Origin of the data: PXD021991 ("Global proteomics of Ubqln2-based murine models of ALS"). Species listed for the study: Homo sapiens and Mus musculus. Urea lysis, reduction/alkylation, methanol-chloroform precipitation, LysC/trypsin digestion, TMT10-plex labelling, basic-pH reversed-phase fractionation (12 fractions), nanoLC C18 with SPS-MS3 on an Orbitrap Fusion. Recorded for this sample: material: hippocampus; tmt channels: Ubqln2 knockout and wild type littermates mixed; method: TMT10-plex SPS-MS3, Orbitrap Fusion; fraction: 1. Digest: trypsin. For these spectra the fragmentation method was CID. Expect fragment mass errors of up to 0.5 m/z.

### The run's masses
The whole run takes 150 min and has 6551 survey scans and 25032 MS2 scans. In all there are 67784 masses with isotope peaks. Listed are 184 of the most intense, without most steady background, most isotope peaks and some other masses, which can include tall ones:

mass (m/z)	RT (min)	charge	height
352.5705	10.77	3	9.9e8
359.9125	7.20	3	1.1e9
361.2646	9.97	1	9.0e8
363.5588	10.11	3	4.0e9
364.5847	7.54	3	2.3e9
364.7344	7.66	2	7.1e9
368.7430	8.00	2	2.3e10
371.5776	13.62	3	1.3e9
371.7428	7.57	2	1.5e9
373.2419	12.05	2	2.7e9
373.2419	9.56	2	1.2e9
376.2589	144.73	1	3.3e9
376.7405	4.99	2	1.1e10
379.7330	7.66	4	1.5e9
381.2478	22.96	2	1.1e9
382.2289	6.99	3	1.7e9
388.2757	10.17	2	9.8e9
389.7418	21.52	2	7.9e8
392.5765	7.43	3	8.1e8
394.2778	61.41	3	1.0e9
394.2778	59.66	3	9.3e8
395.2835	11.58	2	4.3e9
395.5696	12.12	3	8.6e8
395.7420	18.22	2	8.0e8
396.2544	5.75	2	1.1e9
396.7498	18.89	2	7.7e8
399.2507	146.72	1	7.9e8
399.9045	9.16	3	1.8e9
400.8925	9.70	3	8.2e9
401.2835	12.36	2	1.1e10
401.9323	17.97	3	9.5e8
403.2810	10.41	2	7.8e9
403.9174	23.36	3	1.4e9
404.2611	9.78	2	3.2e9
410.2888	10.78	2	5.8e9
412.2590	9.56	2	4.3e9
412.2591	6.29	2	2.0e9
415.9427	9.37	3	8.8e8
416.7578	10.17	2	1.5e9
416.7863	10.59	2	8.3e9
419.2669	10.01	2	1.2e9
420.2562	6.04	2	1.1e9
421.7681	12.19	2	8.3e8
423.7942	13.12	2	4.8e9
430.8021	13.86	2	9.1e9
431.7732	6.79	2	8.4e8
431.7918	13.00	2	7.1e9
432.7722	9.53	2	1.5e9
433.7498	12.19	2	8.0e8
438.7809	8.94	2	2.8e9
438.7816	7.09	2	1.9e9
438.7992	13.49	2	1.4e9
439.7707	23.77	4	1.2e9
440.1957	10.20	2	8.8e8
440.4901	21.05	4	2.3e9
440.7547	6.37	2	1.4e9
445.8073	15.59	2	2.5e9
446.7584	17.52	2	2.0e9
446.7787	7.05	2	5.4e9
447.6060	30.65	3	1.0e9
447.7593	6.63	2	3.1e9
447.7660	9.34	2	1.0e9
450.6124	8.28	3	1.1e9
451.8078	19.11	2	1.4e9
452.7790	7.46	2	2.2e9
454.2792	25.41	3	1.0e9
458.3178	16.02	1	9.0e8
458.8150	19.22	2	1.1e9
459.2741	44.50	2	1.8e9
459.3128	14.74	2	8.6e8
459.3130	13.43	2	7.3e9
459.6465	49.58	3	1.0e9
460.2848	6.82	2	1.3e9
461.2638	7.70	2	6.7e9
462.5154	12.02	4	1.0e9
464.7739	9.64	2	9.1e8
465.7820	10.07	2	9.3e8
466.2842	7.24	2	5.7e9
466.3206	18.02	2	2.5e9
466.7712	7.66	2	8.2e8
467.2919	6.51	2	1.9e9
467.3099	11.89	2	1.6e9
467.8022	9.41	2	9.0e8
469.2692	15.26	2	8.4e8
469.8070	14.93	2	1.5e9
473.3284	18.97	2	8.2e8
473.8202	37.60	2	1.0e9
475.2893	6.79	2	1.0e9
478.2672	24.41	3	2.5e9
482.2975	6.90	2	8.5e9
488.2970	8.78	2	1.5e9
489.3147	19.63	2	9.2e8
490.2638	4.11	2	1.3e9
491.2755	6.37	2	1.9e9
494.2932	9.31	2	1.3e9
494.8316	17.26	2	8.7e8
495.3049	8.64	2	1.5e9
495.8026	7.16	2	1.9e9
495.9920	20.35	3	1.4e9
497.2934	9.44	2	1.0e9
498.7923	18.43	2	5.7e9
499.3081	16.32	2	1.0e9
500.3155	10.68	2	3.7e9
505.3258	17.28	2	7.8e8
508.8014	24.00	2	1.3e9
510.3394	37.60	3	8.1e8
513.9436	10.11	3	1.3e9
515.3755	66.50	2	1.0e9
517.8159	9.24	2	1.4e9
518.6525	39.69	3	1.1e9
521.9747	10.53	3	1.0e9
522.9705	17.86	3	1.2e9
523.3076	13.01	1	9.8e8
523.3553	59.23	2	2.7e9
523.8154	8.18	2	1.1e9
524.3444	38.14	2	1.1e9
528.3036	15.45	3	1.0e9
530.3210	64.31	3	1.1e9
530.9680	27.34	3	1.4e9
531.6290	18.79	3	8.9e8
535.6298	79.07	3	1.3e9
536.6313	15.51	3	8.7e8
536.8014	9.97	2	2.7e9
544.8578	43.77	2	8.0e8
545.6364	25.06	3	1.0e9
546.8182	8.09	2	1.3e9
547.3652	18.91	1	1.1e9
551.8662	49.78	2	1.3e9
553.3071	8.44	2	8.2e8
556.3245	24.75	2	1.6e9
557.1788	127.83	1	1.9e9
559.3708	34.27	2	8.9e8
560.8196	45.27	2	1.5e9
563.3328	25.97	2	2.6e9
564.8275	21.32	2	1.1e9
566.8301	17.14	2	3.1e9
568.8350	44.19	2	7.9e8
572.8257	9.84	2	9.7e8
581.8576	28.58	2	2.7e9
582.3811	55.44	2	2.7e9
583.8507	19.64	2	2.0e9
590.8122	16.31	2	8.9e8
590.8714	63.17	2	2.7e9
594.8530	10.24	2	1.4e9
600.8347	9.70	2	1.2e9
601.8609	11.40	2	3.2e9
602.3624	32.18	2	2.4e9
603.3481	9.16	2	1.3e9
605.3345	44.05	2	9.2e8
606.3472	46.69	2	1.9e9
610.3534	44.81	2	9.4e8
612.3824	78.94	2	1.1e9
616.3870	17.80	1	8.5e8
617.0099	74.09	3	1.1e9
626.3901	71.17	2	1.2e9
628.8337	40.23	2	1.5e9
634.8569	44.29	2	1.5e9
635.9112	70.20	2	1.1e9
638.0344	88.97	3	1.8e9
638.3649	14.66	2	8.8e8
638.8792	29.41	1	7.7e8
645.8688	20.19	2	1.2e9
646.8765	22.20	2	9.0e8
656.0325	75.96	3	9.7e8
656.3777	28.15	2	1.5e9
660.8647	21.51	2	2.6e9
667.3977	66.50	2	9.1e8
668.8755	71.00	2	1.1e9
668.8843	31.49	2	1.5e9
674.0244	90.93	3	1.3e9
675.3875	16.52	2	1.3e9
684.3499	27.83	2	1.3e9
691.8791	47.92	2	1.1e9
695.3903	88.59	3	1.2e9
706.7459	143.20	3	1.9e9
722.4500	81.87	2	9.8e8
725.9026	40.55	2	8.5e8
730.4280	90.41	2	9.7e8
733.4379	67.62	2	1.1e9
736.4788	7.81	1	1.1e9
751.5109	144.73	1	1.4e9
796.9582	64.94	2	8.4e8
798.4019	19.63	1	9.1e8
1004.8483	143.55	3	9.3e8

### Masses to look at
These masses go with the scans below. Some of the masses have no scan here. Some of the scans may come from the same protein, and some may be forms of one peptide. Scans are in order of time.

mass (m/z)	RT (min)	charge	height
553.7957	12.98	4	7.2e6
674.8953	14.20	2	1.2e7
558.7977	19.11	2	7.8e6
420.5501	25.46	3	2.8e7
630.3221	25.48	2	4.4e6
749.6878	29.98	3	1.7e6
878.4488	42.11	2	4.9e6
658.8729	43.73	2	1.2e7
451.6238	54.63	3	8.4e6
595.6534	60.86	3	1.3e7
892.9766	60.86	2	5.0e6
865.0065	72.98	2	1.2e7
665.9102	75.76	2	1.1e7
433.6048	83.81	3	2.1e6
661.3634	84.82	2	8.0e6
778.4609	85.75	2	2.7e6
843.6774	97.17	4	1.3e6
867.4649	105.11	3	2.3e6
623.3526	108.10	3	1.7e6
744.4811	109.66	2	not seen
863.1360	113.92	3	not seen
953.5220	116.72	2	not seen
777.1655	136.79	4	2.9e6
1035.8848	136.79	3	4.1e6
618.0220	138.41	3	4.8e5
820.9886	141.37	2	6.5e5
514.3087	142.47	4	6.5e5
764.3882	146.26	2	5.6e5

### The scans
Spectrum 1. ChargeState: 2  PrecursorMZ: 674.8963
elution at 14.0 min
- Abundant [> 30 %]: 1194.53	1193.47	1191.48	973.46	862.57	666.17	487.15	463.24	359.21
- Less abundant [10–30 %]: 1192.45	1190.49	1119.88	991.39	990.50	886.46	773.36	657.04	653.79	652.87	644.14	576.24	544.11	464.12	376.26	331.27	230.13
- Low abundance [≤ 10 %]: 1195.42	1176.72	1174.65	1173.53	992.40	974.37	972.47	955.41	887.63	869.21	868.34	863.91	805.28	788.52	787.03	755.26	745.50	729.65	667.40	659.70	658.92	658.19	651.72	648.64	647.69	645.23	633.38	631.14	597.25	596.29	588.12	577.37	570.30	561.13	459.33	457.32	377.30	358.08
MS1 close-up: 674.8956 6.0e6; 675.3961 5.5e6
Ions assigned:
m/z 331.27: a1
m/z 359.21: b1
m/z 376.26: y1
m/z 377.30: y1 iso1
m/z 459.33: a2
m/z 463.24: y2
m/z 464.12: y2 iso1
m/z 487.15: b2
m/z 544.11: b3
m/z 576.24: y3
m/z 577.37: y3 iso1
m/z 666.17: prec-H2O++
m/z 755.26: b5-H2O
m/z 773.36: b5
m/z 788.52: y5-NH3
m/z 862.57: y6
m/z 868.34: b6-H2O
m/z 886.46: b6
m/z 887.63: b6 iso1
m/z 955.41: b7-H2O
m/z 972.47: y7-H2O
m/z 973.46: b7
m/z 974.37: b7 iso1
m/z 990.50: y7
m/z 991.39: y7 iso1
Possible peptides: {"[TMT6plex]-EQGQTLSK[TMT6plex]": "almost certain"}
From: Calcium/manganese antiporter SLC30A10 (Slc30a10, Q3UVU3)

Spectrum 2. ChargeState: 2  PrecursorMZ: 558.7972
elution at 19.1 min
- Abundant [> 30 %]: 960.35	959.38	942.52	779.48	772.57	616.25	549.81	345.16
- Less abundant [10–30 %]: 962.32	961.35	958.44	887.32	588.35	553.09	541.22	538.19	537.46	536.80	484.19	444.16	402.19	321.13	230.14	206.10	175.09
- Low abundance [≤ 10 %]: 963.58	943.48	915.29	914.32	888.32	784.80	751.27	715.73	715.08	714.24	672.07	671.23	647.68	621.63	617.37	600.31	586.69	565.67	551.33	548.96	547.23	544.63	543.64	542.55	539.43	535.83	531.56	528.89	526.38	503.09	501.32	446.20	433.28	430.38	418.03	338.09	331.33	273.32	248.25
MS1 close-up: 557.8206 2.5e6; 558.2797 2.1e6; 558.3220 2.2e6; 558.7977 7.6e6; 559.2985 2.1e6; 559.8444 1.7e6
Ions assigned:
m/z 175.09: y1
m/z 321.13: y2-NH3
m/z 338.09: y2
m/z 345.16: b1
m/z 446.20: b2
m/z 484.19: y3-NH3
m/z 501.32: y3
m/z 503.09: b3
m/z 549.81: prec-H2O++
m/z 588.35: a4
m/z 616.25: b4
m/z 617.37: b4 iso1
m/z 671.23: y5
m/z 672.07: y5 iso1
m/z 772.57: y6
m/z 779.48: b5
m/z 942.52: b6
m/z 943.48: b6 iso1
Possible peptides: {"[TMT6plex]-DTGLYYR": "highly likely"}
From: Cytochrome b5 reductase 4 (Cyb5r4, Q3TDX8)

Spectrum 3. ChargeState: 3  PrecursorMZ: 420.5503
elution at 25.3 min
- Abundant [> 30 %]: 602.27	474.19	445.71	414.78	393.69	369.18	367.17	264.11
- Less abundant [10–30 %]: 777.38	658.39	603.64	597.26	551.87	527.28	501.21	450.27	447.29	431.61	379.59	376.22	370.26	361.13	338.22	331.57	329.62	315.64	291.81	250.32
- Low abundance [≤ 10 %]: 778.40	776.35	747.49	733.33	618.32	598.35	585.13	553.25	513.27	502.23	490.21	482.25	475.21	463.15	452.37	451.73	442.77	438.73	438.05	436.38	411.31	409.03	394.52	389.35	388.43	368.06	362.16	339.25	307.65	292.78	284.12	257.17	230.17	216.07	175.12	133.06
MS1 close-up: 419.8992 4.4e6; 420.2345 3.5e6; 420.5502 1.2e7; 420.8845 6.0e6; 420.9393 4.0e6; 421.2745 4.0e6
Ions assigned:
m/z 175.12: y1
m/z 264.11: b2++
m/z 329.62: b3++
m/z 361.13: y2
m/z 362.16: y2 iso1
m/z 367.17: b1 or y5++
m/z 393.69: b4++
m/z 414.78: prec-H2O+++
m/z 447.29: y6++
m/z 450.27: b5++
m/z 474.19: y3
m/z 475.21: y3 iso1
m/z 527.28: b2
m/z 602.27: y4
m/z 658.39: b3
m/z 733.33: y5
Possible peptides: {"[TMT6plex]-HC[Carbamidomethyl]MQLWR": "almost certain"}
From: UDP-N-acetylglucosamine--peptide N-acetylglucosaminyltransferase 110 kDa subunit (Ogt, Q8CGY8)

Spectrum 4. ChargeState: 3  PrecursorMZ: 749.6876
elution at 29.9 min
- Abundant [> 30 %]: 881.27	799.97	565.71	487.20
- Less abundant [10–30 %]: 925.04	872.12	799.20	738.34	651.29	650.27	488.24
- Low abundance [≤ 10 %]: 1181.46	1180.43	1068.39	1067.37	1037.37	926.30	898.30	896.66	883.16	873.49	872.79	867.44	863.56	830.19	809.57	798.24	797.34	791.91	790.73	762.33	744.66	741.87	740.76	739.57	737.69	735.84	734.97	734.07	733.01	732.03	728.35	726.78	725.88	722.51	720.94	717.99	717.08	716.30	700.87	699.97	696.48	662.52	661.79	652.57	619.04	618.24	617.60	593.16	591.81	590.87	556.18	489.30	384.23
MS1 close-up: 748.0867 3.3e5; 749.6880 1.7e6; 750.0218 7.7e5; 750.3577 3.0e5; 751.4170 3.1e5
Ions assigned:
m/z 487.20: y4
m/z 488.24: y4 iso1
m/z 590.87: y10++
m/z 650.27: y5
m/z 797.34: y6
m/z 798.24: y6 iso1
m/z 799.20: b15++
m/z 872.12: b16-H2O++
m/z 881.27: b16++
m/z 1067.37: b10
m/z 1068.39: b10 iso1
m/z 1180.43: y10
Possible peptides: {"[TMT6plex]-SGSSSSSSGNPASQFYPQSR": "highly likely"}
From: Kinesin-like protein KIF3B (Kif3b, Q61771)

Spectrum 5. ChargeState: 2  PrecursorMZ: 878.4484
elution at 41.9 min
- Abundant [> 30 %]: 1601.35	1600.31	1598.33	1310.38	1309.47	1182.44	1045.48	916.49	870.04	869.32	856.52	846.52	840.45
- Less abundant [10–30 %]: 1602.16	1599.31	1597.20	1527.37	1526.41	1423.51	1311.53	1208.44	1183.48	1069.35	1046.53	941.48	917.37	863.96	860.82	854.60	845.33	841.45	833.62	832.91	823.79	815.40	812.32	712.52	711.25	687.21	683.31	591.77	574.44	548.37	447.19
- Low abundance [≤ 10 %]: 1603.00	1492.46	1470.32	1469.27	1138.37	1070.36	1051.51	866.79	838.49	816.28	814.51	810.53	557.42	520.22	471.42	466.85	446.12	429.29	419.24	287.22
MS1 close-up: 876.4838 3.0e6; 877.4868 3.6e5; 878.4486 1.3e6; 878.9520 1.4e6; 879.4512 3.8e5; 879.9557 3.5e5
Ions assigned:
m/z 287.22: b1
m/z 419.24: a2
m/z 429.29: b2-H2O or y4-NH3
m/z 446.12: y4
m/z 447.19: b2
m/z 520.22: a3
m/z 548.37: b3
m/z 574.44: y5
m/z 683.31: a4
m/z 687.21: y6
m/z 711.25: b4
m/z 812.32: a5
m/z 815.40: y7
m/z 816.28: y7 iso1
m/z 840.45: b5
m/z 841.45: b5 iso1
m/z 869.32: prec-H2O++
m/z 916.49: y8
m/z 917.37: y8 iso1
m/z 941.48: b6
m/z 1045.48: y9
m/z 1046.53: y9 iso1
m/z 1051.51: b7-H2O
m/z 1069.35: b7
m/z 1070.36: b7 iso1
m/z 1182.44: b8
m/z 1183.48: b8 iso1
m/z 1208.44: y10
m/z 1309.47: y11
m/z 1310.38: b9
m/z 1311.53: b9 iso1
m/z 1423.51: b10
m/z 1492.46: b11-H2O
Possible peptides: {"[TMT6plex]-GC[Carbamidomethyl]TYETQLQLSAR": "almost certain"}
From: SH2 domain-containing protein 5 (Sh2d5, Q8JZW5)

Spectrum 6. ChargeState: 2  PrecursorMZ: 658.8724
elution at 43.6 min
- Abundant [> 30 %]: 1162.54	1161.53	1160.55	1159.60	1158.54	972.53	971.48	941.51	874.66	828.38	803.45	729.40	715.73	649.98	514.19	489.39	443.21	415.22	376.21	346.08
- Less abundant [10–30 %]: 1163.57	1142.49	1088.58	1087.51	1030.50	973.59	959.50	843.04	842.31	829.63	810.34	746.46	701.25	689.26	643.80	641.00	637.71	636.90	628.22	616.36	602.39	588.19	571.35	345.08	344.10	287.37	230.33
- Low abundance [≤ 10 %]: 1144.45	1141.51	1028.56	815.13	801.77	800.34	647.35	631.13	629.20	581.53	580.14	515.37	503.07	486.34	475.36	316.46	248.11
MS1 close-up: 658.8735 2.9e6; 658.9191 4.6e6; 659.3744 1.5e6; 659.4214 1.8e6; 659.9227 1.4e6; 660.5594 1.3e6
Ions assigned:
m/z 346.08: y4
m/z 503.07: b3
m/z 588.19: y6
m/z 616.36: b4
m/z 649.98: prec-H2O++
m/z 701.25: y7
m/z 729.40: b5
m/z 842.31: b6
m/z 971.48: b7
m/z 972.53: y10
m/z 973.59: y10 iso1
m/z 1028.56: b8
m/z 1142.49: b10
Possible peptides: {"[TMT6plex]-DGTLLLEGGGR": "almost certain"}
From: Potassium voltage-gated channel subfamily KQT member 3 (Kcnq3, Q8K3F6)

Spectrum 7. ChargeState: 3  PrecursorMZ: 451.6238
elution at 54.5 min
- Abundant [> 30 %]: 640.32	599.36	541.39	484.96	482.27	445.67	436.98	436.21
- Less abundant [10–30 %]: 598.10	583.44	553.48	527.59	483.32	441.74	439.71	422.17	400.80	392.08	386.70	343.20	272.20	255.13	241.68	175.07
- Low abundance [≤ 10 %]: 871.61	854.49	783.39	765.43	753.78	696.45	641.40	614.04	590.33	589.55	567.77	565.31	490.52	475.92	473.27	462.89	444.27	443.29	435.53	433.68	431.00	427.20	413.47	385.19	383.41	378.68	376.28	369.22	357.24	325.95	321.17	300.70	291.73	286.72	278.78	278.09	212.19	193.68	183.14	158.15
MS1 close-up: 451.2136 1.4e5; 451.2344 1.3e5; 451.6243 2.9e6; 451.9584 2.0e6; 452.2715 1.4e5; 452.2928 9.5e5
Ions assigned:
m/z 175.07: y1
m/z 255.13: y2-NH3
m/z 272.20: y2
m/z 300.70: b3++
m/z 385.19: y3
m/z 400.80: b5++
m/z 436.21: b6++
m/z 445.67: prec-H2O+++
m/z 482.27: y4
m/z 483.32: y4 iso1
m/z 484.96: b7++
m/z 541.39: b8++
m/z 553.48: y5
m/z 583.44: b3-NH3
m/z 640.32: y6
m/z 641.40: y6 iso1
m/z 696.45: b4-NH3
m/z 854.49: y8
m/z 871.61: b6
Possible peptides: {"[TMT6plex]-RLTISAPLPR": "almost certain"}
From: Dynamin-3 (Dnm3, Q8BZ98)

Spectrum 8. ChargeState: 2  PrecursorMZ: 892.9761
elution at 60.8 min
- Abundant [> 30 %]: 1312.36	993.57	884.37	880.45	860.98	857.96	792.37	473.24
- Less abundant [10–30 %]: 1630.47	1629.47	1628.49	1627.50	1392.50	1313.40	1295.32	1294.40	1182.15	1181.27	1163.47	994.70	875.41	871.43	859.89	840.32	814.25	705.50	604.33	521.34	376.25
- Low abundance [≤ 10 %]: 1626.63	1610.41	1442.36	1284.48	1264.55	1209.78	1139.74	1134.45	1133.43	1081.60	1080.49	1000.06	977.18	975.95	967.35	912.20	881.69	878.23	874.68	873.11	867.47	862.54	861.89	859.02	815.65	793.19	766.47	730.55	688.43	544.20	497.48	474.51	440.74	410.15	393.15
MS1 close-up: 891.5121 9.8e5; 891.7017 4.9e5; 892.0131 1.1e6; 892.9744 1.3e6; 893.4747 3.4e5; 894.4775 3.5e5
Ions assigned:
m/z 376.25: y1
m/z 393.15: b1
m/z 473.24: y2
m/z 521.34: b2
m/z 604.33: y3
m/z 705.50: y4
m/z 766.47: b4
m/z 792.37: y5
m/z 793.19: y5 iso1
m/z 862.54: b5-H2O
m/z 880.45: b5
m/z 884.37: prec-H2O++
m/z 993.57: b6
m/z 994.70: b6 iso1
m/z 1080.49: b7
m/z 1081.60: b7 iso1
m/z 1133.43: y8
m/z 1134.45: y8 iso1
m/z 1163.47: b8-H2O
m/z 1264.55: y9
m/z 1284.48: a9
m/z 1294.40: b9-H2O
m/z 1295.32: b9-H2O iso1
m/z 1312.36: b9
m/z 1313.40: b9 iso1
m/z 1392.50: y10 or b10-NH3
Possible peptides: {"[TMT6plex]-YQMNNISTMPK[TMT6plex]": "almost certain"}
From: Tight junction protein 1 (Tjp1, P39447)

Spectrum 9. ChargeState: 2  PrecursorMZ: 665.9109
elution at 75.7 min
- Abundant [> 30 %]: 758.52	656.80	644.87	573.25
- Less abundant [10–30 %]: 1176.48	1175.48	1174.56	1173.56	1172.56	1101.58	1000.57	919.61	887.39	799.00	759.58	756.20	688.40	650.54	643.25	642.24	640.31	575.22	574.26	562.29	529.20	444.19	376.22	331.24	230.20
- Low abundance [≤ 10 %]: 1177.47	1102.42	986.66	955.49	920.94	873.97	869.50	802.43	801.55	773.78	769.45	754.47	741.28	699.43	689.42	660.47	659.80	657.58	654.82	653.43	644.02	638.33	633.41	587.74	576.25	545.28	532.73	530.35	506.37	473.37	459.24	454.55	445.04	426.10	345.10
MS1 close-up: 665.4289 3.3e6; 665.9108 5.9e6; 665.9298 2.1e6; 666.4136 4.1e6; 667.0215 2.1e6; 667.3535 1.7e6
Ions assigned:
m/z 331.24: b1
m/z 376.22: y1
m/z 426.10: b2-H2O
m/z 444.19: b2
m/z 445.04: b2 iso1
m/z 545.28: a3 or y2-NH3
m/z 562.29: y2
m/z 573.25: b3
m/z 574.26: b3 iso1
m/z 643.25: y3-H2O
m/z 656.80: prec-H2O++
m/z 758.52: y4
m/z 759.58: y4 iso1
m/z 769.45: b5
m/z 869.50: y5-H2O
m/z 887.39: y5
m/z 955.49: b6
m/z 1000.57: y6
Possible peptides: {"[TMT6plex]-TLEPVWK[TMT6plex]": "highly likely"}
From: Rab11 family-interacting protein 2 (Rab11fip2, G3XA57)

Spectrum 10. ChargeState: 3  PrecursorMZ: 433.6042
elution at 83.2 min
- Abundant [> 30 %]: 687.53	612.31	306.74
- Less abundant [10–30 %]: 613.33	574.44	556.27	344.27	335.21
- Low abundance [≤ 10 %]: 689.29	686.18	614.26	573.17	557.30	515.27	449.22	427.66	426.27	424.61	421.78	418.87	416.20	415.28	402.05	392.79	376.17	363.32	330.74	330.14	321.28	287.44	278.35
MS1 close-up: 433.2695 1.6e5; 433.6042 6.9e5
Ions assigned:
m/z 306.74: y5++
m/z 335.21: b5-H2O++
m/z 344.27: b5++
m/z 392.79: b6++
m/z 515.27: y4
m/z 556.27: b4-H2O
m/z 557.30: b4-H2O iso1
m/z 574.44: b4
m/z 612.31: y5
m/z 613.33: y5 iso1
m/z 687.53: b5
Possible peptides: {"[TMT6plex]-GISSIPINLR": "almost certain"}
From: Dynamin-3 (Dnm3, Q8BZ98)

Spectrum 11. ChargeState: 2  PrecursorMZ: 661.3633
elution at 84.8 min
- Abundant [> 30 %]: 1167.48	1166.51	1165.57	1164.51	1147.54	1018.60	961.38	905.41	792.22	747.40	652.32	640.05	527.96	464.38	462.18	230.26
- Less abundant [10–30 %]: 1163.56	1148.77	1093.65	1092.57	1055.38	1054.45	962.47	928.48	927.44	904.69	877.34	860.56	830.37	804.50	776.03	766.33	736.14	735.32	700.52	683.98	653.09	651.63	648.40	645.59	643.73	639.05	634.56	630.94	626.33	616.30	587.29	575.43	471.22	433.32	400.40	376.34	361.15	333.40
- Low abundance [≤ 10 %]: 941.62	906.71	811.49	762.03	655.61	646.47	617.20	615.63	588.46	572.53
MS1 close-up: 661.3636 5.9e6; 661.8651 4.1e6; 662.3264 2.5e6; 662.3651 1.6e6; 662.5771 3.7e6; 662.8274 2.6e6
Ions assigned:
m/z 361.15: b1
m/z 462.18: b2
m/z 575.43: b3
m/z 587.29: y5
m/z 652.32: prec-H2O++
m/z 735.32: b4
m/z 747.40: y6
m/z 792.22: b5
m/z 860.56: y7
m/z 905.41: b6
m/z 961.38: y8
m/z 962.47: y8 iso1
m/z 1018.60: b7
m/z 1147.54: b8
Possible peptides: {"[TMT6plex]-MTIC[Carbamidomethyl]GILER": "almost certain"}
From: Exopolyphosphatase PRUNE1 (Prune1, Q8BIW1)

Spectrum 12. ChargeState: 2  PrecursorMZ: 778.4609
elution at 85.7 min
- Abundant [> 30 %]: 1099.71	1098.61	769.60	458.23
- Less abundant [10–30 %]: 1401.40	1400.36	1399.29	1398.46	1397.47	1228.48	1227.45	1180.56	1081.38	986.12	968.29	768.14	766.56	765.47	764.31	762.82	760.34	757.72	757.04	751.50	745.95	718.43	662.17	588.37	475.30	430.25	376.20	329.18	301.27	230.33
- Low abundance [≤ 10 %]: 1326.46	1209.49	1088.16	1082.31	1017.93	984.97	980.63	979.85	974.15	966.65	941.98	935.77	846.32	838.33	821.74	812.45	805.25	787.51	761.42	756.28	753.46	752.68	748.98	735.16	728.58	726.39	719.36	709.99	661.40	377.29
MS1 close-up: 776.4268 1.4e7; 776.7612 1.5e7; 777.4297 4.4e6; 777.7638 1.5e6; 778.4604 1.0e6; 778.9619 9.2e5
Ions assigned:
m/z 301.27: a1
m/z 329.18: b1
m/z 376.20: y1
m/z 377.29: y1 iso1
m/z 430.25: a2
m/z 458.23: b2
m/z 475.30: y2
m/z 588.37: y3
m/z 718.43: b4
m/z 719.36: b4 iso1
m/z 751.50: y4
m/z 752.68: y4 iso1
m/z 769.60: prec-H2O++
m/z 787.51: b5-H2O
m/z 805.25: b5
m/z 838.33: y5
m/z 968.29: b6
m/z 1081.38: b7
m/z 1082.31: b7 iso1
m/z 1098.61: y7
m/z 1099.71: y7 iso1
m/z 1180.56: b8
m/z 1209.49: y8-H2O
Possible peptides: {"[TMT6plex]-VEPYSYLVK[TMT6plex]": "almost certain"}
From: E3 ubiquitin-protein ligase Trim36 (Trim36, Q80WG7)

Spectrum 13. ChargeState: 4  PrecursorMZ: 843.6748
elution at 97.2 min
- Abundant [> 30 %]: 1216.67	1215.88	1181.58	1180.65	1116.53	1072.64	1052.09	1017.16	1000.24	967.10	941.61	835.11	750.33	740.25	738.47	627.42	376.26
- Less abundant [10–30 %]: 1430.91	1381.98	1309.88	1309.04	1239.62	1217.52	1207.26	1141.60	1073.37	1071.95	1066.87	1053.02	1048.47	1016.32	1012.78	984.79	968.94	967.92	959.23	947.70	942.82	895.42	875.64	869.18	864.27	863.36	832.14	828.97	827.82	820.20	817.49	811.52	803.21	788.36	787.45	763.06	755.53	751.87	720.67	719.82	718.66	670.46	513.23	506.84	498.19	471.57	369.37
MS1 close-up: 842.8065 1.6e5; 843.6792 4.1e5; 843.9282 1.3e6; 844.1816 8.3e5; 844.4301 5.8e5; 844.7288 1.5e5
Ions assigned:
m/z 376.26: y1
m/z 471.57: y5++
m/z 506.84: y6++
m/z 513.23: y2
m/z 627.42: y3
m/z 750.33: b4
m/z 755.53: y4
m/z 863.36: b5
m/z 941.61: y5
m/z 947.70: y14++
m/z 967.10: b15++
m/z 1012.78: y6
m/z 1052.09: b17++
m/z 1116.53: b18++
m/z 1141.60: y7
m/z 1180.65: b19++
m/z 1207.26: b20-H2O++
m/z 1215.88: b20++
m/z 1309.04: b21++
Possible peptides: {"[TMT6plex]-EYVELC[Carbamidomethyl]NGAGRPDLEVAQEAWQNHK[TMT6plex]": "almost certain"}
From: Ubiquitin carboxyl-terminal hydrolase 11 (Usp11, Q99K46)

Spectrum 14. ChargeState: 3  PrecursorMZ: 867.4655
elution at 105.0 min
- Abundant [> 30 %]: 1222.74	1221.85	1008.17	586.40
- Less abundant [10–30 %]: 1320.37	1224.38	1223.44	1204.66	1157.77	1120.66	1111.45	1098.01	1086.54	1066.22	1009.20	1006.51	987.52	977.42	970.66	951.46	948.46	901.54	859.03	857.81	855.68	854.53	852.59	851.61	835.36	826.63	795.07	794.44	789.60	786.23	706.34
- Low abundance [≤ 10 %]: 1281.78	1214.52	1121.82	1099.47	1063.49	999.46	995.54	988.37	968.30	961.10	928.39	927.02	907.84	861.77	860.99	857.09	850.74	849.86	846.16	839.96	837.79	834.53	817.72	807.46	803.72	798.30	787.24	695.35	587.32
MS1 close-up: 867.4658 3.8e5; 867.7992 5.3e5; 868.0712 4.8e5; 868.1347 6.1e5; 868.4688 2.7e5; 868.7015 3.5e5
Ions assigned:
m/z 586.40: b4
m/z 587.32: b4 iso1
m/z 798.30: y14++ or b14-H2O++
m/z 807.46: b14++
m/z 826.63: y15++
m/z 861.77: prec-H2O+++
m/z 907.84: y16++
m/z 951.46: y17++
m/z 987.52: y8
m/z 988.37: y8 iso1
m/z 1006.51: b8
m/z 1008.17: y18++
m/z 1120.66: b20++
m/z 1157.77: y21++
Possible peptides: {"[TMT6plex]-GALDLSYGPGPSLRPQNVTSWR": "almost certain"}
From: Protein PRRC2B (Prrc2b, Q7TPM1)

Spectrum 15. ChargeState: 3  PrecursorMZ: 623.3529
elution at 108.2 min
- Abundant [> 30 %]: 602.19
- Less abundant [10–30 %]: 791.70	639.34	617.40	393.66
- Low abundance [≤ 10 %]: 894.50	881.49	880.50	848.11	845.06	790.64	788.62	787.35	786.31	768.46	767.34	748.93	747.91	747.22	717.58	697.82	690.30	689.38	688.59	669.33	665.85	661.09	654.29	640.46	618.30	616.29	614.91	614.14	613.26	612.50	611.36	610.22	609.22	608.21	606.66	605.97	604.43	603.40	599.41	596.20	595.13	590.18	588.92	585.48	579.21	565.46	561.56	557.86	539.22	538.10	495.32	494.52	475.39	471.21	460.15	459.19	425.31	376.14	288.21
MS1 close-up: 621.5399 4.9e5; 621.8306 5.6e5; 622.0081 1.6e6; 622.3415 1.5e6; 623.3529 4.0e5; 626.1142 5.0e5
Ions assigned:
m/z 288.21: y2
m/z 393.66: b5++
m/z 425.31: y3
m/z 471.21: b2
m/z 617.40: prec-H2O+++
m/z 639.34: y5 or b4
m/z 767.34: y6
m/z 786.31: b5
m/z 880.50: y7
m/z 881.49: y7 iso1
Possible peptides: {"[TMT6plex]-QLPAM[Oxidation]MALQTLHLR": "highly likely", "[TMT6plex]-QLPAMM[Oxidation]ALQTLHLR": "less likely"}
From: Protein flightless-1 homolog (Flii, Q9JJ28)

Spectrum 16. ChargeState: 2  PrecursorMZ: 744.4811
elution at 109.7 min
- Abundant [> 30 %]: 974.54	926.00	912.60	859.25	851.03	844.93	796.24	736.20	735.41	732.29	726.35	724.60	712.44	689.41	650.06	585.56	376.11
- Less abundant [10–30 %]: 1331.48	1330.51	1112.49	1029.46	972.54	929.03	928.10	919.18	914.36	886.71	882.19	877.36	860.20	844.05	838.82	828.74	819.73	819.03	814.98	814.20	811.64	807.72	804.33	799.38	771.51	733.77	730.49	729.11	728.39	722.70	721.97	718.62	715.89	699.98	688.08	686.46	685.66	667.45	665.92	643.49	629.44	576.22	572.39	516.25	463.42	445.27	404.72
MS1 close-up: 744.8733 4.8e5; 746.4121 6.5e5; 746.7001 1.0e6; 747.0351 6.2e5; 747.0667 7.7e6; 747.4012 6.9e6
Ions assigned:
m/z 376.11: y1
m/z 445.27: b2
m/z 463.42: y2
m/z 516.25: b3
m/z 576.22: y3
m/z 629.44: b4
m/z 689.41: y4
m/z 735.41: prec-H2O++
m/z 799.38: b6
m/z 859.25: y6
m/z 860.20: y6 iso1
m/z 912.60: b7
m/z 972.54: y7
m/z 1112.49: b9
Possible peptides: {"[TMT6plex]-SQALGILLSK[TMT6plex]": "almost certain"}
From: Coiled-coil domain-containing protein 141 (Ccdc141, E9Q8Q6)

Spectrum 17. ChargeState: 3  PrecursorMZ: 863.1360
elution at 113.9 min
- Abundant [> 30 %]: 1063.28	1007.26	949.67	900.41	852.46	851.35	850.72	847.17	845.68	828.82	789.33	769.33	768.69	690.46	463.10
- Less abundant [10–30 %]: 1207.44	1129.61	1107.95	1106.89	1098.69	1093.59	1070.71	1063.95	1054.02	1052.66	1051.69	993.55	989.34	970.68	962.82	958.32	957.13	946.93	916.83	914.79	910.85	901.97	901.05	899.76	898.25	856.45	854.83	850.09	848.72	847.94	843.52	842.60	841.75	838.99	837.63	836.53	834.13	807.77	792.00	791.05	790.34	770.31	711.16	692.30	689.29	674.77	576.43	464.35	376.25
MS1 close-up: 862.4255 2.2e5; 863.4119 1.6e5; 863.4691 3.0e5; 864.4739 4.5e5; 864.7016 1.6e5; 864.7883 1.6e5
Ions assigned:
m/z 376.25: y1
m/z 463.10: y2
m/z 576.43: y3
m/z 690.46: y4
m/z 711.16: b11++
m/z 769.33: b12++
m/z 789.33: y5
m/z 790.34: y5 iso1
m/z 850.72: b13++
m/z 899.76: b14++
m/z 949.67: b15++
m/z 1051.69: y7
m/z 1052.66: y7 iso1
m/z 1063.28: b17++
m/z 1106.89: b18++
Possible peptides: {"[TMT6plex]-SFRPAAQASFEDYVVNISK[TMT6plex]": "almost certain"}
From: E3 ubiquitin-protein ligase Trim36 (Trim36, Q80WG7)

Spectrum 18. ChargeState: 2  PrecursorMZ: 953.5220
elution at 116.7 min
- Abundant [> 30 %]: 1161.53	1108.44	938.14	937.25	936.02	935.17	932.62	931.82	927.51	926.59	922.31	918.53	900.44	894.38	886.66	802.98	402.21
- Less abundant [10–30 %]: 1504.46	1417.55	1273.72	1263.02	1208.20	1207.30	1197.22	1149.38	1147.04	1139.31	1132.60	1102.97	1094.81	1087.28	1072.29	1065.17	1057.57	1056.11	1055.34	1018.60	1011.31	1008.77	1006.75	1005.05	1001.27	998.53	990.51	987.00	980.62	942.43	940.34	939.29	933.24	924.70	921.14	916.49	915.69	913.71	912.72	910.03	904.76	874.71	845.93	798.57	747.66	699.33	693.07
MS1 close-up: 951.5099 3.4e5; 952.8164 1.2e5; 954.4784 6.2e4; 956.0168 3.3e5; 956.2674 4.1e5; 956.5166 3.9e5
Ions assigned:
m/z 402.21: b2
m/z 699.33: b5
m/z 798.57: b6
m/z 980.62: b8-H2O
m/z 998.53: b8
m/z 1108.44: y9
m/z 1161.53: b9
m/z 1207.30: y10
m/z 1417.55: y12
m/z 1504.46: y13
Possible peptides: {"[TMT6plex]-ATSPLVSLYPALEC[Carbamidomethyl]R": "highly likely"}
From: OTU domain-containing protein 5 (Otud5, Q3U2S4)

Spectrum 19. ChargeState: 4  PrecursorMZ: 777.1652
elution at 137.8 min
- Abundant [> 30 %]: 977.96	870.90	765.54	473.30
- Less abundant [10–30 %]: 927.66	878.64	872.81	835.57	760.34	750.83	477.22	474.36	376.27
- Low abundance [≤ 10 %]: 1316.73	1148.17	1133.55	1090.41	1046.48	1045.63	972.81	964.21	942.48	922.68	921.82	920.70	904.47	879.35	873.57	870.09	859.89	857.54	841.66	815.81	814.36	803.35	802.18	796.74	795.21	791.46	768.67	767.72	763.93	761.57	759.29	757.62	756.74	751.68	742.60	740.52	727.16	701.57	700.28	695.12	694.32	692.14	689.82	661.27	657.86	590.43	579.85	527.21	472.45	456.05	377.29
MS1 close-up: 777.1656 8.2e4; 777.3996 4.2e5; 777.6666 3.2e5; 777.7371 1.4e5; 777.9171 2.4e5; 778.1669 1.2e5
Ions assigned:
m/z 376.27: y1
m/z 377.29: y1 iso1
m/z 472.45: b2
m/z 473.30: y2
m/z 474.36: y2 iso1
m/z 701.57: b4
m/z 750.83: b11++
m/z 814.36: b5
m/z 921.82: b14++
m/z 942.48: b6
Possible peptides: {"[TMT6plex]-EITQIQDTNDINDITYADLNLPK[TMT6plex]": "highly likely"}
From: Tyrosine-protein phosphatase non-receptor type substrate 1 (Ptpns1, Q2M4I8)

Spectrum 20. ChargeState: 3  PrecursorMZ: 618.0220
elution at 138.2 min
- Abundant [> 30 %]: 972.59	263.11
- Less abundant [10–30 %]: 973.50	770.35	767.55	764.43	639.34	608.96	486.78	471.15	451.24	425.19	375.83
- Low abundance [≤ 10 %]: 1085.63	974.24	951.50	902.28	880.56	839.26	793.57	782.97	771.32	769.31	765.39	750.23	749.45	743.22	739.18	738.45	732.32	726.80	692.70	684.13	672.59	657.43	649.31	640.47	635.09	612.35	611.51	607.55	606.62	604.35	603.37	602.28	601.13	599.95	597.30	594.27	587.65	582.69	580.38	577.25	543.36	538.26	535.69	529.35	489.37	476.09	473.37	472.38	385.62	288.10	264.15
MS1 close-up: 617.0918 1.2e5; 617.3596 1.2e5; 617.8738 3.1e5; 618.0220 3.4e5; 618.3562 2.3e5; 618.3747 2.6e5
Compared with scan 15, this peptide measures about 15.99 Da lighter. Shared peaks include that scan's b2, y2, y3, y6 and y7. Moved by the same mass: scan 15's b5 to 770.35.
Ions assigned:
m/z 288.10: y2
m/z 425.19: y3
m/z 451.24: b6++
m/z 471.15: b2
m/z 486.78: b7++
m/z 538.26: y4
m/z 543.36: b8++
m/z 639.34: y5 or b4
m/z 649.31: b10-H2O++ or b10-NH3++
m/z 749.45: y6-H2O
m/z 767.55: y6
m/z 770.35: b5
m/z 771.32: b5 iso1
m/z 782.97: b12++
m/z 880.56: y7
m/z 951.50: y8
m/z 972.59: b7
m/z 973.50: b7 iso1
m/z 1085.63: b8
Possible peptides: {"[TMT6plex]-QLPAMMALQTLHLR": "almost certain"}
From: Protein flightless-1 homolog (Flii, Q9JJ28)

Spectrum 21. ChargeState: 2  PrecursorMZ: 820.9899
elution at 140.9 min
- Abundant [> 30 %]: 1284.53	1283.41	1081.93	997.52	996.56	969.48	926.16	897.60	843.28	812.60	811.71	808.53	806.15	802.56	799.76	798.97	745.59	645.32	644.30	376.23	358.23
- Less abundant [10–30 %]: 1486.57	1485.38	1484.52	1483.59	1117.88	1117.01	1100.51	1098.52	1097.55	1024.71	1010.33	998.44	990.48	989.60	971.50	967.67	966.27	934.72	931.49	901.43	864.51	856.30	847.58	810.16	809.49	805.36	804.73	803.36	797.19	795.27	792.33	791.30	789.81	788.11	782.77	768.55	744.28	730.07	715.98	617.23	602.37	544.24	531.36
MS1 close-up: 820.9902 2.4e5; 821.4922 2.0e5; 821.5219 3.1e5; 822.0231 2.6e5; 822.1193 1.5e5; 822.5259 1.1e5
Ions assigned:
m/z 358.23: b1
m/z 376.23: y3
m/z 544.24: b2
m/z 617.23: a3
m/z 811.71: prec-H2O++
m/z 996.56: y9
m/z 997.52: y9 iso1
m/z 1097.55: y10
m/z 1283.41: y11
m/z 1284.53: y11 iso1
Possible peptides: {"[TMT6plex]-QWTPLIILANSR": "less likely"}
From: Diacylglycerol kinase epsilon (Dgke, Q9R1C6), if the peptide is right

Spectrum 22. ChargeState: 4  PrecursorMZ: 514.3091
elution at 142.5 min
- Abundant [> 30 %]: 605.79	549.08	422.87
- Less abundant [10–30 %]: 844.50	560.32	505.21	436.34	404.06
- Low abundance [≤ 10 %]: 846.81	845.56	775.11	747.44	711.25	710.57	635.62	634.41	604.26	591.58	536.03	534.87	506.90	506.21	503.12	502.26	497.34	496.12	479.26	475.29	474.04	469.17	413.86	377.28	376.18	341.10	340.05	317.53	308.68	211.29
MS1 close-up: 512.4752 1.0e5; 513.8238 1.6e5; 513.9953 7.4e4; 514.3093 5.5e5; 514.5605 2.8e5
Ions assigned:
m/z 376.18: y1
m/z 377.28: y1 iso1
m/z 422.87: y5++
m/z 479.26: y6++
m/z 505.21: y2
m/z 506.21: y2 iso1
m/z 549.08: b7++
m/z 605.79: b8++
m/z 634.41: y3
m/z 710.57: b10++
m/z 775.11: b11++
m/z 844.50: y5
m/z 845.56: y5 iso1
Possible peptides: {"[TMT6plex]-HLIIENFIPLEEK[TMT6plex] picked at isotope +1": "almost certain"}
From: Kinesin-like protein KIF3B (Kif3b, Q61771)

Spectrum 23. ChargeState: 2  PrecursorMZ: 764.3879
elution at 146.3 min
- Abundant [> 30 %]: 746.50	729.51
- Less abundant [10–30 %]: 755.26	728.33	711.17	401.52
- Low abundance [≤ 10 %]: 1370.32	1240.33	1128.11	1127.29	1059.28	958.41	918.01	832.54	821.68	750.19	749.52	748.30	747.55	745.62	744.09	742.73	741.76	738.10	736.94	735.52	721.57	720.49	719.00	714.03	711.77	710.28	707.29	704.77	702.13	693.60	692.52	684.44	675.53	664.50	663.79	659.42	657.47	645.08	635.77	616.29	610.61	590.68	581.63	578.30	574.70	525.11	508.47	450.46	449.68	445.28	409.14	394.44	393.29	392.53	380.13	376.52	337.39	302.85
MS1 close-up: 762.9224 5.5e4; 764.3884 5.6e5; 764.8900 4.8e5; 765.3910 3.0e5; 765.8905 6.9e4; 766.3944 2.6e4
Ions assigned: none
Possible peptides: no peptide assigned

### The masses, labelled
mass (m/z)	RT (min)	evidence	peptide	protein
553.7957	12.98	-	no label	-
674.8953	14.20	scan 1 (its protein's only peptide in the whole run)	[TMT6plex]-EQGQTLSK[TMT6plex]	Slc30a10 (rests on one peptide)
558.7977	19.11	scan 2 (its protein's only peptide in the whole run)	[TMT6plex]-DTGLYYR	Cyb5r4 (rests on one peptide)
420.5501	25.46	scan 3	[TMT6plex]-HC[Carbamidomethyl]MQLWR	Ogt
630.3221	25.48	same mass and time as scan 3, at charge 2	[TMT6plex]-HC[Carbamidomethyl]MQLWR	Ogt
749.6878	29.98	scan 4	[TMT6plex]-SGSSSSSSGNPASQFYPQSR	Kif3b
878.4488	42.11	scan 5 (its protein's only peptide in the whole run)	[TMT6plex]-GC[Carbamidomethyl]TYETQLQLSAR	Sh2d5 (rests on one peptide)
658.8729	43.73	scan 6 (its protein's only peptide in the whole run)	[TMT6plex]-DGTLLLEGGGR	Kcnq3 (rests on one peptide)
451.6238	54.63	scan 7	[TMT6plex]-RLTISAPLPR	Dnm3
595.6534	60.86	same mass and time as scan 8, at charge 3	[TMT6plex]-YQMNNISTMPK[TMT6plex]	Tjp1
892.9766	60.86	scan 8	[TMT6plex]-YQMNNISTMPK[TMT6plex]	Tjp1
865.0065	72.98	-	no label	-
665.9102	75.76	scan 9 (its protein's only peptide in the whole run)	[TMT6plex]-TLEPVWK[TMT6plex]	Rab11fip2 (rests on one peptide)
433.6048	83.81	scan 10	[TMT6plex]-GISSIPINLR	Dnm3
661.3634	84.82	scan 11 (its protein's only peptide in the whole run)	[TMT6plex]-MTIC[Carbamidomethyl]GILER	Prune1 (rests on one peptide)
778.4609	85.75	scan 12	[TMT6plex]-VEPYSYLVK[TMT6plex]	Trim36
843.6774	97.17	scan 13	[TMT6plex]-EYVELC[Carbamidomethyl]NGAGRPDLEVAQEAWQNHK[TMT6plex]	Usp11
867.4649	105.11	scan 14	[TMT6plex]-GALDLSYGPGPSLRPQNVTSWR	Prrc2b
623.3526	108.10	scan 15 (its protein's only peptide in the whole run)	[TMT6plex]-QLPAM[Oxidation]MALQTLHLR (site uncertain)	Flii (rests on one peptide)
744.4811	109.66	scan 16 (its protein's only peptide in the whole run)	[TMT6plex]-SQALGILLSK[TMT6plex]	Ccdc141 (rests on one peptide)
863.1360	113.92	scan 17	[TMT6plex]-SFRPAAQASFEDYVVNISK[TMT6plex]	Trim36
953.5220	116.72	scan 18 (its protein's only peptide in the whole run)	[TMT6plex]-ATSPLVSLYPALEC[Carbamidomethyl]R	Otud5 (rests on one peptide)
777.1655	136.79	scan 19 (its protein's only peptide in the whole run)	[TMT6plex]-EITQIQDTNDINDITYADLNLPK[TMT6plex]	Ptpns1 (rests on one peptide)
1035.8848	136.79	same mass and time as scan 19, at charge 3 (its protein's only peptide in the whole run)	[TMT6plex]-EITQIQDTNDINDITYADLNLPK[TMT6plex]	Ptpns1 (rests on one peptide)
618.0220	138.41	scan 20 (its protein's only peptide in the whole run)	[TMT6plex]-QLPAMMALQTLHLR	Flii (rests on one peptide)
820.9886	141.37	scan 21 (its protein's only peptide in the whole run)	[TMT6plex]-QWTPLIILANSR (only a guess)	Dgke, if the peptide is right (rests on one peptide)
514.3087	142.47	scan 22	[TMT6plex]-HLIIENFIPLEEK[TMT6plex] picked at isotope +1	Kif3b
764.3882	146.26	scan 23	no label	-

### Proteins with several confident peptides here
- Scans 4 and 22: 2 peptides of Kinesin-like protein KIF3B (Kif3b, Q61771). These scans cover residues 584-596 and 723-742 of its 747 residues.
- Scans 7 and 10: 2 peptides of Dynamin-3 (Dnm3, Q8BZ98). These scans cover residues 114-123 and 773-782 of its 863 residues.
- Scans 12 and 17: 2 peptides of E3 ubiquitin-protein ligase Trim36 (Trim36, Q80WG7). These scans cover residues 384-402 and 581-589 of its 729 residues.